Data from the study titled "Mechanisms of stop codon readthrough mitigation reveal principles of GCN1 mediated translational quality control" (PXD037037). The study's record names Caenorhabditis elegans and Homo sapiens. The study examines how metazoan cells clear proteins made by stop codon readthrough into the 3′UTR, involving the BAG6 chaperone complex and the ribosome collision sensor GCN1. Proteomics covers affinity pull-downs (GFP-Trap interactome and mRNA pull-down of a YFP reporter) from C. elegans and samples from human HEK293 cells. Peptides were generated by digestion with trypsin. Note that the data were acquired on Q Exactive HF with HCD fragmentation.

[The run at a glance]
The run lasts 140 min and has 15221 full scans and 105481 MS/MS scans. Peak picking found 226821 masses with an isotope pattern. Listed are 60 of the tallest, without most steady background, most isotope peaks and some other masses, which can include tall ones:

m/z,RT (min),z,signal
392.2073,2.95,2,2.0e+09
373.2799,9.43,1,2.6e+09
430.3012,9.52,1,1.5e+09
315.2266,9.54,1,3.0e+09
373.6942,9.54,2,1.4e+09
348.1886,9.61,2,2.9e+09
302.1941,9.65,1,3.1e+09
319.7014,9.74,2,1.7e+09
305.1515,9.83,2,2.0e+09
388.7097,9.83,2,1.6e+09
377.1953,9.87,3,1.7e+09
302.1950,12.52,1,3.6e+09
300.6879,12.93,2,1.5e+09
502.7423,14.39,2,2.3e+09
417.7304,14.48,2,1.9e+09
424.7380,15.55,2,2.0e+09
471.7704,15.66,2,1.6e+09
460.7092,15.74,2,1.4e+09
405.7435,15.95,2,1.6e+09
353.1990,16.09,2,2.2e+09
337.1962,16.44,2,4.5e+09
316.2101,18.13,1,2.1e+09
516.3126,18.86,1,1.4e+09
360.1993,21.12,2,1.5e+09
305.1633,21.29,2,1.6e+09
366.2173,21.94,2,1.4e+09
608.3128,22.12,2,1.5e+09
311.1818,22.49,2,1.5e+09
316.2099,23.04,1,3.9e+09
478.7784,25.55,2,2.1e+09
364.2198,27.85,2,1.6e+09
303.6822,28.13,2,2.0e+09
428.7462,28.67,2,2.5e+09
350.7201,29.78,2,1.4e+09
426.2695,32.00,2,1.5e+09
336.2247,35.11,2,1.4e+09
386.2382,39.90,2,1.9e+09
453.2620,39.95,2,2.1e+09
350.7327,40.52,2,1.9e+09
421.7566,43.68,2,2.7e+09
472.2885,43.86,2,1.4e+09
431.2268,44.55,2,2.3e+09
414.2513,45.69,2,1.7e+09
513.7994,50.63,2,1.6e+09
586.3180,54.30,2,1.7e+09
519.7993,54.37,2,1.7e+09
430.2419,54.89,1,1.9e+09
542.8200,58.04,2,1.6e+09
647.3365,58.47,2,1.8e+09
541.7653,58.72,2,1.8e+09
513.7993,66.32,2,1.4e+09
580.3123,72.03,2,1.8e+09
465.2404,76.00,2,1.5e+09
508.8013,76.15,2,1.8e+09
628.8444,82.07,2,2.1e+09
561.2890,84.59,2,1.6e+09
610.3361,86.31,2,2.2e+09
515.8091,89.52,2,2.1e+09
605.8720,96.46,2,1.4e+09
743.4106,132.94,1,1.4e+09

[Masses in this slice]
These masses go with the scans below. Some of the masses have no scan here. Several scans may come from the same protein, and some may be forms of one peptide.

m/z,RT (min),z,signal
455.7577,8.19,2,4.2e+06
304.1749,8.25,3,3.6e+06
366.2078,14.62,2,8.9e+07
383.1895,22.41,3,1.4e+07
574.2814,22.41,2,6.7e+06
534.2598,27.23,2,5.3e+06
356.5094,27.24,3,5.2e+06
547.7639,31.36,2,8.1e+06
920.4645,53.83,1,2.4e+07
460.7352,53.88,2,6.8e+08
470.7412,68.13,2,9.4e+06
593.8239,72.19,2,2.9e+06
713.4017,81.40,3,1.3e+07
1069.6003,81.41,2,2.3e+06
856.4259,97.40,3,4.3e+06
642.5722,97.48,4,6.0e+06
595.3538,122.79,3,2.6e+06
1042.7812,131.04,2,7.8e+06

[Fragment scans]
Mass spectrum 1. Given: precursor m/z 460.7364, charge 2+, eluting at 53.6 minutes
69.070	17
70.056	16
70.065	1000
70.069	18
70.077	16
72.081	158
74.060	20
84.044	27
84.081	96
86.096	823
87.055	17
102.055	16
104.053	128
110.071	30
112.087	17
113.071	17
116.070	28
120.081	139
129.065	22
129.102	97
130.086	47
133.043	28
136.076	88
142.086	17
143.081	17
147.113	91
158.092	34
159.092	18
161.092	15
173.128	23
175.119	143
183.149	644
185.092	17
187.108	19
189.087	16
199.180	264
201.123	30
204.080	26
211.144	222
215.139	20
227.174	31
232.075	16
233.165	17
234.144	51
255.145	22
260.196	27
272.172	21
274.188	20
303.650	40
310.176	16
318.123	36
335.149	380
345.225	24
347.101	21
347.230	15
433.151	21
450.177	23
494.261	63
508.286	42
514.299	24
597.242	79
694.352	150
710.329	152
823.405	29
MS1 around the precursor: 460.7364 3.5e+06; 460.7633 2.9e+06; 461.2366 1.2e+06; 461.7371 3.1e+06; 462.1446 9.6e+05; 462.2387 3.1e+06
Possible sequences:
1. PIIFDC[+57.0215]R [high]
Fragment annotation: y1 = 175.119 | y2 = 335.149 | y3 = 450.177 | y4 = 597.242 | y5 = 710.329 | y6 = 823.405 | b2 = 211.144 | y1-17 = 158.092 | y2-17 = 318.123 | y3-17 = 433.151 | a2 = 183.149 | internal II-28 = 199.180 | internal II = 227.174 | immonium P = 70.065 | immonium L/I = 86.096 | immonium R-17 = 112.087 | immonium F = 120.081 | immonium C(cam) = 133.043

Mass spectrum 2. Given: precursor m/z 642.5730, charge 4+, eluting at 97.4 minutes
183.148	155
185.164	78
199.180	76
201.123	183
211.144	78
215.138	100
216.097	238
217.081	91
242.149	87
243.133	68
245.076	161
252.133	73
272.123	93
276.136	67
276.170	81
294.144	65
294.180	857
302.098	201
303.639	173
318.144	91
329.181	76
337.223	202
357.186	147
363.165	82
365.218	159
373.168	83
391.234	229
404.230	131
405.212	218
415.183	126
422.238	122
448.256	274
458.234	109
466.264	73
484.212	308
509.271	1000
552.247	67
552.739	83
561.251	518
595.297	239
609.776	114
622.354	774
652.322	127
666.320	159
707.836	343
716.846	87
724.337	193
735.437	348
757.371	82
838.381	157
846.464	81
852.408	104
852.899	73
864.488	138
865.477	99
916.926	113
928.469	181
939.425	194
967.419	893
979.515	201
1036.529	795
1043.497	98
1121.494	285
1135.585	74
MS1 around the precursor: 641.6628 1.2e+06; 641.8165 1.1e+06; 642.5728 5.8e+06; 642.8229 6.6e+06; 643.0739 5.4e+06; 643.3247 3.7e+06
Possible sequences:
1. RAETHENEPGPLTVGDELLSQFK [high]
Fragment annotation: y2 = 294.180 | y3 = 422.238 | y4 = 509.271 | y5 = 622.354 | y6 = 735.437 | y7 = 864.488 | y8 = 979.515 | y9 = 1036.529 | y10 = 1135.585 | b3 = 357.186 | b4 = 458.234 | b5 = 595.297 | b6 = 724.337 | b7 = 838.381 | b8 = 967.419 | b8(2+) = 484.212 | b10 = 1121.494 | b10(2+) = 561.251 | b11(2+) = 609.776 | b12(2+) = 666.320 | b13(2+) = 716.846 | b16(2+) = 852.408 | b17(2+) = 916.926 | y2-18 = 276.170 | y3-18 = 404.230 | y3-17 = 405.212 | y7-18 = 846.464 | b10-18(2+) = 552.247 | b10-17(2+) = 552.739 | b13-18(2+) = 707.836 | b14-18(2+) = 757.371 | a8 = 939.425 | internal PL-28 = 183.148 | internal TV = 201.123 | internal PL = 211.144 | internal LT = 215.138 | internal SQ = 216.097 | internal DE-28 = 217.081 | internal EL = 243.133 | internal DE = 245.076 | internal PGP = 252.133 | internal VGD = 272.123 | internal GDE = 302.098 | internal LSQ = 329.181 | internal SQF = 363.165 | internal PGPL = 365.218 | internal TVGD = 373.168 | internal GDEL = 415.183 | internal PGPLT = 466.264

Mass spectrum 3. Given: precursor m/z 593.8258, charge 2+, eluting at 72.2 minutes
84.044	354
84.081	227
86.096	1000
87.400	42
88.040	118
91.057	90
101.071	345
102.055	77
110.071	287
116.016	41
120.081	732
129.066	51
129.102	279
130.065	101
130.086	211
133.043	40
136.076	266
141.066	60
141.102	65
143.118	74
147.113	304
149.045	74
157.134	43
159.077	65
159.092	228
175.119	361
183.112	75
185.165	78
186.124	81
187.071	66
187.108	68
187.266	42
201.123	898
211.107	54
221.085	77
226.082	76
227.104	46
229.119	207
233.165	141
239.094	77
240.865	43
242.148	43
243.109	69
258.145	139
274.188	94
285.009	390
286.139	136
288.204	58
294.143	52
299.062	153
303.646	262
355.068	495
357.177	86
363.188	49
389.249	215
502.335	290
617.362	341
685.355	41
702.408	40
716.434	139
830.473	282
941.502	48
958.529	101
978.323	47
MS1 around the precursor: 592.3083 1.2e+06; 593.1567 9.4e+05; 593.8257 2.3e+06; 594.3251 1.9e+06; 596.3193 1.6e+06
Possible sequences:
1. DLQNVN[+0.9840]ITLR [high]
Fragment annotation: y1 = 175.119 | y2 = 288.204 | y3 = 389.249 | y4 = 502.335 | y5 = 617.362 | y6 = 716.434 | y7 = 830.473 | y8 = 958.529 | b2 = 229.119 | b3 = 357.177 | y8-17 = 941.502 | b2-18 = 211.107 | a1 = 88.040 | a2 = 201.123 | immonium Q-17 = 84.044 | immonium L/I = 86.096 | immonium Q = 101.071

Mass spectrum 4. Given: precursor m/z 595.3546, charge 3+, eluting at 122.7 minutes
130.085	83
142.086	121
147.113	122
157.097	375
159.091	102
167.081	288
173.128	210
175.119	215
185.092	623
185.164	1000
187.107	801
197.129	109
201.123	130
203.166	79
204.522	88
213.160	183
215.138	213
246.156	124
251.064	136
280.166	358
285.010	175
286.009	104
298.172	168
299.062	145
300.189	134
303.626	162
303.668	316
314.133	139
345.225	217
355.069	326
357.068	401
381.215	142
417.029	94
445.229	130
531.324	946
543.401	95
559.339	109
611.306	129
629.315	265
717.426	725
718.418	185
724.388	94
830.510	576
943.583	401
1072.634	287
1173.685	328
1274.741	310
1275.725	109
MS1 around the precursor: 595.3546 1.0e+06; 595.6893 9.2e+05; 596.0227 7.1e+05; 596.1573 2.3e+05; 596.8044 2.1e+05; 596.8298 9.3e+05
Possible sequences:
1. VLPSITTEILK[+58.0055]SVVAR [medium]
Fragment annotation: y1 = 175.119 | y2 = 246.156 | y3 = 345.225 | y5 = 531.324 | y6 = 717.426 | y7 = 830.510 | y9 = 1072.634 | y10 = 1173.685 | y11 = 1274.741 | b2 = 213.160 | a2 = 185.164 | internal PS-28 = 157.097 | internal PS-18 = 167.081 | internal SI-28 = 173.128 | internal PS = 185.092 | internal SV = 187.107 | internal IT-18 = 197.129 | internal SI = 201.123 | internal IT = 215.138 | internal LK[+58.0055] = 300.189 | internal ITTE = 445.229 | internal PSITTE = 629.315

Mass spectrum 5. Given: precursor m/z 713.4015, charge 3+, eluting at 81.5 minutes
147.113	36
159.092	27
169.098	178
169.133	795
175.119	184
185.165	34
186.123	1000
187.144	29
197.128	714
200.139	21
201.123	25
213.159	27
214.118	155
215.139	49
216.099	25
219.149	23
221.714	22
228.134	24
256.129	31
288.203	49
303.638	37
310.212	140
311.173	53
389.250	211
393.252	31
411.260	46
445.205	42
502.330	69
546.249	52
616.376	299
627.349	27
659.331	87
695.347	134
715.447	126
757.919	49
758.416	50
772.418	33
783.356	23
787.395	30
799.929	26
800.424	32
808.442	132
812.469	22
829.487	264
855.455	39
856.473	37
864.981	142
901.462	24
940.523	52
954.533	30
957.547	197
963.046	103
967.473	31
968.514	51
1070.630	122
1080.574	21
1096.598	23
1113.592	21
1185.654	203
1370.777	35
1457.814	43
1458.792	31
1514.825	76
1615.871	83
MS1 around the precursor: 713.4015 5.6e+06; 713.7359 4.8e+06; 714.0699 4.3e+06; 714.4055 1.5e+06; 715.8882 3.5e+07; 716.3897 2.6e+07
Relative to scan 3, the neutral mass is about 951.55 Da heavier. The peaks in common include that scan's y1, y2, y3 and y4.
Possible sequences:
1. NVPVITGSK[+57.0215]DLQNVNITLR [fairly high]
Fragment annotation: y1 = 175.119 | y2 = 288.203 | y3 = 389.250 | y4 = 502.330 | y5 = 616.376 | y6 = 715.447 | y7 = 829.487 | y8 = 957.547 | y9 = 1070.630 | y10 = 1185.654 | y11 = 1370.777 | y12 = 1457.814 | y13 = 1514.825 | y13(2+) = 757.919 | y14 = 1615.871 | y14(2+) = 808.442 | y15(2+) = 864.981 | y17(2+) = 963.046 | b2 = 214.118 | b3 = 311.173 | y7-17 = 812.469 | y8-17 = 940.523 | y14-17(2+) = 799.929 | y15-17(2+) = 856.473 | y17-17(2+) = 954.533 | a2 = 186.123 | internal VP-28 = 169.133 | internal VI-28 = 185.165 | internal IT-28 = 187.144 | internal VP = 197.128 | internal NI-28 = 200.139 | internal VI = 213.159 | internal IT = 215.139 | internal NI = 228.134 | internal PVI = 310.212 | internal PVIT = 411.260 | internal GSK[+57.0215]D = 445.205 | y13(2+) M+1 = 758.416 | y14-17(2+) M+1 = 800.424

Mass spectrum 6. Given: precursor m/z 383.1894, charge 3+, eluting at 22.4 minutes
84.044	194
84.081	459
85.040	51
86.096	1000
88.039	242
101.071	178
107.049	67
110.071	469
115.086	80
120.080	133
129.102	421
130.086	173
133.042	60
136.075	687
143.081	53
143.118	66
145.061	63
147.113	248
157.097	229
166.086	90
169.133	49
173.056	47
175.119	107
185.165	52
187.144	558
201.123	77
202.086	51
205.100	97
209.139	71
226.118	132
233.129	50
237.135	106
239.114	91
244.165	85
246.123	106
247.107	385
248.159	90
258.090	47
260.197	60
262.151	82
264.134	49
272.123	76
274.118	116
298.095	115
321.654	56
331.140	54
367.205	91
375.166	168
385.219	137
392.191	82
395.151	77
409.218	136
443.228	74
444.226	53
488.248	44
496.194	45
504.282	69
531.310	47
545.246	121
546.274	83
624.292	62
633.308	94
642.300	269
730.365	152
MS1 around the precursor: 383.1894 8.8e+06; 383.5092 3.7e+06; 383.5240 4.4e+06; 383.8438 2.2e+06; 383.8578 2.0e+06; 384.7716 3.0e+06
Possible sequences:
1. QYTIPC[+57.0215]HTK [high]
Fragment annotation: y1 = 147.113 | y2 = 248.159 | y3 = 385.219 | y4 = 545.246 | y5 = 642.300 | y5(2+) = 321.654 | y1-18 = 129.102 | y1-17 = 130.086 | y3-18 = 367.205 | y5-18 = 624.292 | b2-18 = 274.118 | b3-18 = 375.166 | b4-18 = 488.248 | a1 = 101.071 | a2 = 264.134 | internal HT = 239.114 | internal PC[+57.0215] = 258.090 | internal C[+57.0215]H = 298.095 | internal PC[+57.0215]H = 395.151 | internal PC[+57.0215]HT = 496.194 | immonium Q-17 = 84.044 | immonium K-17 = 84.081 | immonium L/I = 86.096 | immonium H = 110.071 | immonium C(cam) = 133.042 | immonium Y = 136.075

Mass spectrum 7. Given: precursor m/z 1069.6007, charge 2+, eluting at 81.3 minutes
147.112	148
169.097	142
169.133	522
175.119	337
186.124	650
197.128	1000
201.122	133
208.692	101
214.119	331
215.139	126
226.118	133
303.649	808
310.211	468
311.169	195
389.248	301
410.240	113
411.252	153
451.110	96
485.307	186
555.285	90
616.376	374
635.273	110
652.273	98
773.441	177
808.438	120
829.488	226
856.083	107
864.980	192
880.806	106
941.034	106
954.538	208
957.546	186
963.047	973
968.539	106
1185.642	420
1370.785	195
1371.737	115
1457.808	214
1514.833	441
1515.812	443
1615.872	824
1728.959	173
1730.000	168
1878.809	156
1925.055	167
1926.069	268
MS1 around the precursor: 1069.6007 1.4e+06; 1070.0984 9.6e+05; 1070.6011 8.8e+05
Same neutral mass as scan 5, in a different charge state and at about the same time. The peaks in common include scan 5's y10, y11, y12, y13, y14, y14(2+), y15(2+) and y17(2+).
Possible sequences:
1. NVPVITGSK[+57.0215]DLQNVNITLR [fairly high]
Fragment annotation: y1 = 175.119 | y3 = 389.248 | y5 = 616.376 | y7 = 829.488 | y8 = 957.546 | y10 = 1185.642 | y11 = 1370.785 | y12 = 1457.808 | y13 = 1514.833 | y14 = 1615.872 | y14(2+) = 808.438 | y15 = 1728.959 | y15(2+) = 864.980 | y17 = 1925.055 | y17(2+) = 963.047 | b2 = 214.119 | b3 = 311.169 | b4 = 410.240 | y4-17 = 485.307 | y17-17(2+) = 954.538 | a2 = 186.124 | internal VP-28 = 169.133 | internal VP = 197.128 | internal IT = 215.139 | internal PVI = 310.211 | y17 M+1 = 1926.069

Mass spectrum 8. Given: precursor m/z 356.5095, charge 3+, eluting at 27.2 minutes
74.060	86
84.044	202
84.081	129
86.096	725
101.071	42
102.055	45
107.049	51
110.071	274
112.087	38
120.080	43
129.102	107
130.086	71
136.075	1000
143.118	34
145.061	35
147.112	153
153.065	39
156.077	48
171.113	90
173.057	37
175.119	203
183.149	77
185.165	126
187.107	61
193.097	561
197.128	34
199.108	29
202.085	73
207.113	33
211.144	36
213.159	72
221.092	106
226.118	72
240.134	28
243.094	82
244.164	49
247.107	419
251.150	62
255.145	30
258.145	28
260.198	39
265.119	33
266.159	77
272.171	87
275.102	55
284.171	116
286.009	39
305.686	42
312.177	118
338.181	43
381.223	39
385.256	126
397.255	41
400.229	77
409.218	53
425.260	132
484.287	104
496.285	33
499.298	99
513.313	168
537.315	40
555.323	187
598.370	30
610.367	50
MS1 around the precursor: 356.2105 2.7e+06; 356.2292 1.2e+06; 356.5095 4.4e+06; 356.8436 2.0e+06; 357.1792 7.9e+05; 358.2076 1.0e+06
Possible sequences:
1. EYGYASLHK [high]
Fragment annotation: y1 = 147.112 | y1(2+) = 74.060 | y2 = 284.171 | y3 = 397.255 | y4 = 484.287 | y5 = 555.323 | y6(3+) = 240.134 | y1-18 = 129.102 | y1-17 = 130.086 | y2-18 = 266.159 | y5-18 = 537.315 | b2-18 = 275.102 | a1 = 102.055 | a2 = 265.119 | internal YG-28 = 193.097 | internal YG = 221.092 | internal LH = 251.150 | internal SLH = 338.181 | internal ASLH = 409.218 | immonium E-18 = 84.044 | immonium K-17 = 84.081 | immonium L/I = 86.096 | immonium H = 110.071 | immonium Y = 136.075

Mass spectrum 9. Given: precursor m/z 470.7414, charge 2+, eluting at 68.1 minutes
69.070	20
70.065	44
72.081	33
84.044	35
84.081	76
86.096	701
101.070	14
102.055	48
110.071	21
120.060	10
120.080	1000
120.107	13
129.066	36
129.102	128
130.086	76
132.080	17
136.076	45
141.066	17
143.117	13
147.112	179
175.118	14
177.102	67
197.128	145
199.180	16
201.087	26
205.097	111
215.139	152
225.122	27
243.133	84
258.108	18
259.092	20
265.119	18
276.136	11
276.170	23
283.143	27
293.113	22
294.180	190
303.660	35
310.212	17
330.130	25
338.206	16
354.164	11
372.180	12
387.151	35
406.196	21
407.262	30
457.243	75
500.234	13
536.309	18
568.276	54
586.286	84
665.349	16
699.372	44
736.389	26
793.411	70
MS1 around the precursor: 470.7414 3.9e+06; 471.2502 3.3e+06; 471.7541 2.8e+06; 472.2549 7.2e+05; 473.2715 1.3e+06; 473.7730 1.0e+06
Possible sequences:
1. FGAEELFK [high]
Fragment annotation: y1 = 147.112 | y2 = 294.180 | y3 = 407.262 | y4 = 536.309 | y5 = 665.349 | y6 = 736.389 | y7 = 793.411 | b2 = 205.097 | b3 = 276.136 | y1-18 = 129.102 | y1-17 = 130.086 | y2-18 = 276.170 | a2 = 177.102 | internal GA-28 = 101.070 | internal GA = 129.066 | internal AE = 201.087 | internal EL-28 = 215.139 | internal EL-18 = 225.122 | internal EL = 243.133 | internal GAE = 258.108 | internal EE = 259.092 | internal AEE = 330.130 | internal GAEE = 387.151 | immonium E-18 = 84.044 | immonium K-17 = 84.081 | immonium L/I = 86.096 | immonium E = 102.055 | immonium F = 120.080

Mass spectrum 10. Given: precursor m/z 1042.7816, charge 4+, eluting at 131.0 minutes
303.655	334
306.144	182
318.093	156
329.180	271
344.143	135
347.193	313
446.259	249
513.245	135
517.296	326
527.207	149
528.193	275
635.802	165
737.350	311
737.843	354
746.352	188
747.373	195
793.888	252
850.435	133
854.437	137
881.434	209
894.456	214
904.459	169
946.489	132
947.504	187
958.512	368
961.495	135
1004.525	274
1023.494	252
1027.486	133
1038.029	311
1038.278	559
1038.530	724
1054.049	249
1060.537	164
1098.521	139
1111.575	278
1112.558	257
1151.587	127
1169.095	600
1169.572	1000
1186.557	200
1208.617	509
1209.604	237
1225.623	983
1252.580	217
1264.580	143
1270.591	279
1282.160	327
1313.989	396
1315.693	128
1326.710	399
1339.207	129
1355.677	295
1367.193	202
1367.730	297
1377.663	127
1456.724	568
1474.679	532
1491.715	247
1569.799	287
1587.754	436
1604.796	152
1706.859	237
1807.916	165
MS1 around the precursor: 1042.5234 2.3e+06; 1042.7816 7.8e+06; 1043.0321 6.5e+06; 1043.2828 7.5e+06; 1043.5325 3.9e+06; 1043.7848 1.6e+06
Possible sequences:
1. QVSDDLTERAATFGLILDDVSLTHLTFGKEFTEAVEAK selected as M+1 [high]
Fragment annotation: y3 = 347.193 | y4 = 446.259 | y5 = 517.296 | y8 = 894.456 | y9 = 1023.494 | y10 = 1151.587 | y11 = 1208.617 | y12 = 1355.677 | y13 = 1456.724 | y14 = 1569.799 | y15 = 1706.859 | y16 = 1807.916 | y16(2+) = 904.459 | y18(2+) = 1004.525 | y19(2+) = 1054.049 | y20(2+) = 1111.575 | y21(2+) = 1169.095 | y22(2+) = 1225.623 | y23(2+) = 1282.160 | y36(3+) = 1313.989 | b11 = 1186.557 | b14 = 1491.715 | b14(2+) = 746.352 | b15 = 1604.796 | y3-18 = 329.180 | b5-18 = 527.207 | b5-17 = 528.193 | b9-17 = 1027.486 | b10-17 = 1098.521 | b12-17 = 1270.591 | b12-17(2+) = 635.802 | b14-17 = 1474.679 | b14-18(2+) = 737.350 | b14-17(2+) = 737.843 | b15-17 = 1587.754 | b15-18(2+) = 793.888 | b16-18(2+) = 850.435 | parent-18(4+) = 1038.029 | parent-17(4+) = 1038.278 | internal TFG = 306.144 | internal SDD = 318.093 | internal DDL = 344.143 | parent-17(4+) M+1 = 1038.530

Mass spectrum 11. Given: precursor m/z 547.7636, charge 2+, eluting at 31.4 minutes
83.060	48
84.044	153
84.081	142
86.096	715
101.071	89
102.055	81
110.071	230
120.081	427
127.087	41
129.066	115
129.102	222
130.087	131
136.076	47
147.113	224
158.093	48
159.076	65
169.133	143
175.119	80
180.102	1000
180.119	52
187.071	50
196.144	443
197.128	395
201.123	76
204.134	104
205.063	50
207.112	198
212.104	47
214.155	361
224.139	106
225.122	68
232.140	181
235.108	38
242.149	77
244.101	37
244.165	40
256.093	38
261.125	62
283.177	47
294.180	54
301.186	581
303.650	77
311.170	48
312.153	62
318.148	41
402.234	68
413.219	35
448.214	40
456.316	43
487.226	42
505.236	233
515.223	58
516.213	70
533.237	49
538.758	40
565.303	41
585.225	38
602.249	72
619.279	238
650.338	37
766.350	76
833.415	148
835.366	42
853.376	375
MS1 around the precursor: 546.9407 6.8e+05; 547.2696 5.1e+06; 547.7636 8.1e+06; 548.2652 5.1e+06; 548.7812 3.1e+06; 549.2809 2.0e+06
Possible sequences:
1. QISFNGSEGR [high]
Fragment annotation: y1 = 175.119 | y2 = 232.140 | y4 = 448.214 | y5 = 505.236 | y6 = 619.279 | y7 = 766.350 | y8 = 853.376 | b2 = 242.149 | y1-17 = 158.093 | y5-18 = 487.226 | y6-17 = 602.249 | y8-18 = 835.366 | b2-18 = 224.139 | b2-17 = 225.122 | b3-18 = 311.170 | b3-17 = 312.153 | a1 = 101.071 | a2 = 214.155 | a3 = 301.186 | parent-18(2+) = 538.758 | internal EG-28 = 159.076 | internal EG = 187.071 | internal IS = 201.123 | internal SF-28 = 207.112 | internal SF = 235.108 | immonium E-18 = 84.044 | immonium L/I = 86.096 | immonium E = 102.055 | immonium F = 120.081

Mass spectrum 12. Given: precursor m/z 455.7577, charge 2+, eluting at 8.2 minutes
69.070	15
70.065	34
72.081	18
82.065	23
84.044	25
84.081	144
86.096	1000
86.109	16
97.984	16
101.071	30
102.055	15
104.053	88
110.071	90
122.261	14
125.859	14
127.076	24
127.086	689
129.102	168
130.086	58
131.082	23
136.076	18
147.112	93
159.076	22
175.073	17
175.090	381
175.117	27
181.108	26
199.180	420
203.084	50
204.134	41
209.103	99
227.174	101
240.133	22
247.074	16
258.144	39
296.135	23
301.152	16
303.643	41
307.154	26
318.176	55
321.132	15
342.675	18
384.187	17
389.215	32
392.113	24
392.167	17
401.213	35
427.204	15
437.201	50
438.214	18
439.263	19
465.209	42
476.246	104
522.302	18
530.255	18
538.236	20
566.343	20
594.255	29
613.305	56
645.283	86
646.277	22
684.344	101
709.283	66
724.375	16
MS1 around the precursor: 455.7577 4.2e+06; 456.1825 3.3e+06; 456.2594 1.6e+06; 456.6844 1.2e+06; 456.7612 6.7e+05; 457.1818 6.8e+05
Possible sequences:
1. IIAHSNQK [high]
Fragment annotation: y1 = 147.112 | y3 = 389.215 | y4 = 476.246 | y5 = 613.305 | y5(2+) = 307.154 | y6 = 684.344 | y6(2+) = 342.675 | b2 = 227.174 | b5 = 522.302 | y1-18 = 129.102 | y1-17 = 130.086 | y2-17 = 258.144 | a2 = 199.180 | internal AH-28 = 181.108 | internal AH = 209.103 | internal AHS = 296.135 | immonium Q-17 = 84.044 | immonium K-17 = 84.081 | immonium L/I = 86.096 | immonium Q = 101.071 | immonium H = 110.071
Probable second peptide in the scan: AMDEM[+15.9949]NGK (2+), giving b2 = 203.084 | y2 = 204.134 | y3 = 318.176 | y4 = 465.209 | y5 = 594.255 | y6 = 709.283

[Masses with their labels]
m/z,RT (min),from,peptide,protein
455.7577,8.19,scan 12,IIAHSNQK,CHD1
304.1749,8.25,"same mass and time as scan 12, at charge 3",IIAHSNQK,CHD1
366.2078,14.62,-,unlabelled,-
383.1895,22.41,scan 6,QYTIPC[+57.0215]HTK,CHD1
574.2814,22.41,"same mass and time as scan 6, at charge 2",QYTIPC[+57.0215]HTK,CHD1
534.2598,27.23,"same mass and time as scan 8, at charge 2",EYGYASLHK,CHD1
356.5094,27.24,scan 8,EYGYASLHK,CHD1
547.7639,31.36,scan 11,QISFNGSEGR,CHD1
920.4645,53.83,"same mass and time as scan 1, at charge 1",PIIFDC[+57.0215]R,PHB1
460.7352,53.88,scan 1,PIIFDC[+57.0215]R,PHB1
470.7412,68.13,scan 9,FGAEELFK,CHD1
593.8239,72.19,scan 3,DLQNVN[+0.9840]ITLR,PHB1 (or a close relative)
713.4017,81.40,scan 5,NVPVITGSK[+57.0215]DLQNVNITLR,PHB1
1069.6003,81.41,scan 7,NVPVITGSK[+57.0215]DLQNVNITLR,PHB1
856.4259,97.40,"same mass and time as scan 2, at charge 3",RAETHENEPGPLTVGDELLSQFK,CHD1
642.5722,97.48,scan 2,RAETHENEPGPLTVGDELLSQFK,CHD1
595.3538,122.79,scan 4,VLPSITTEILK[+58.0055]SVVAR (uncertain),"PHB1, if the peptide is right"
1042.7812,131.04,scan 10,QVSDDLTERAATFGLILDDVSLTHLTFGKEFTEAVEAK selected as M+1,PHB1

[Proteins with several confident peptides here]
- Scans 1, 3, 5, 7 and 10: 4 peptides of Prohibitin 1 (PHB1, P35232, Homo sapiens). These scans cover residues 64-70, 75-93 and 149-186 of its 272 residues. 1 of the peptides could also come from a close relative. Scan 4 may belong here too.
- Scans 2, 6, 8, 9, 11 and 12: 6 peptides of Chromodomain-helicase-DNA-binding protein 1 (CHD1, O14646, Homo sapiens). These scans cover residues 394-401, 680-688, 971-978, 998-1020, 1079-1088 and 1237-1245 of its 1710 residues.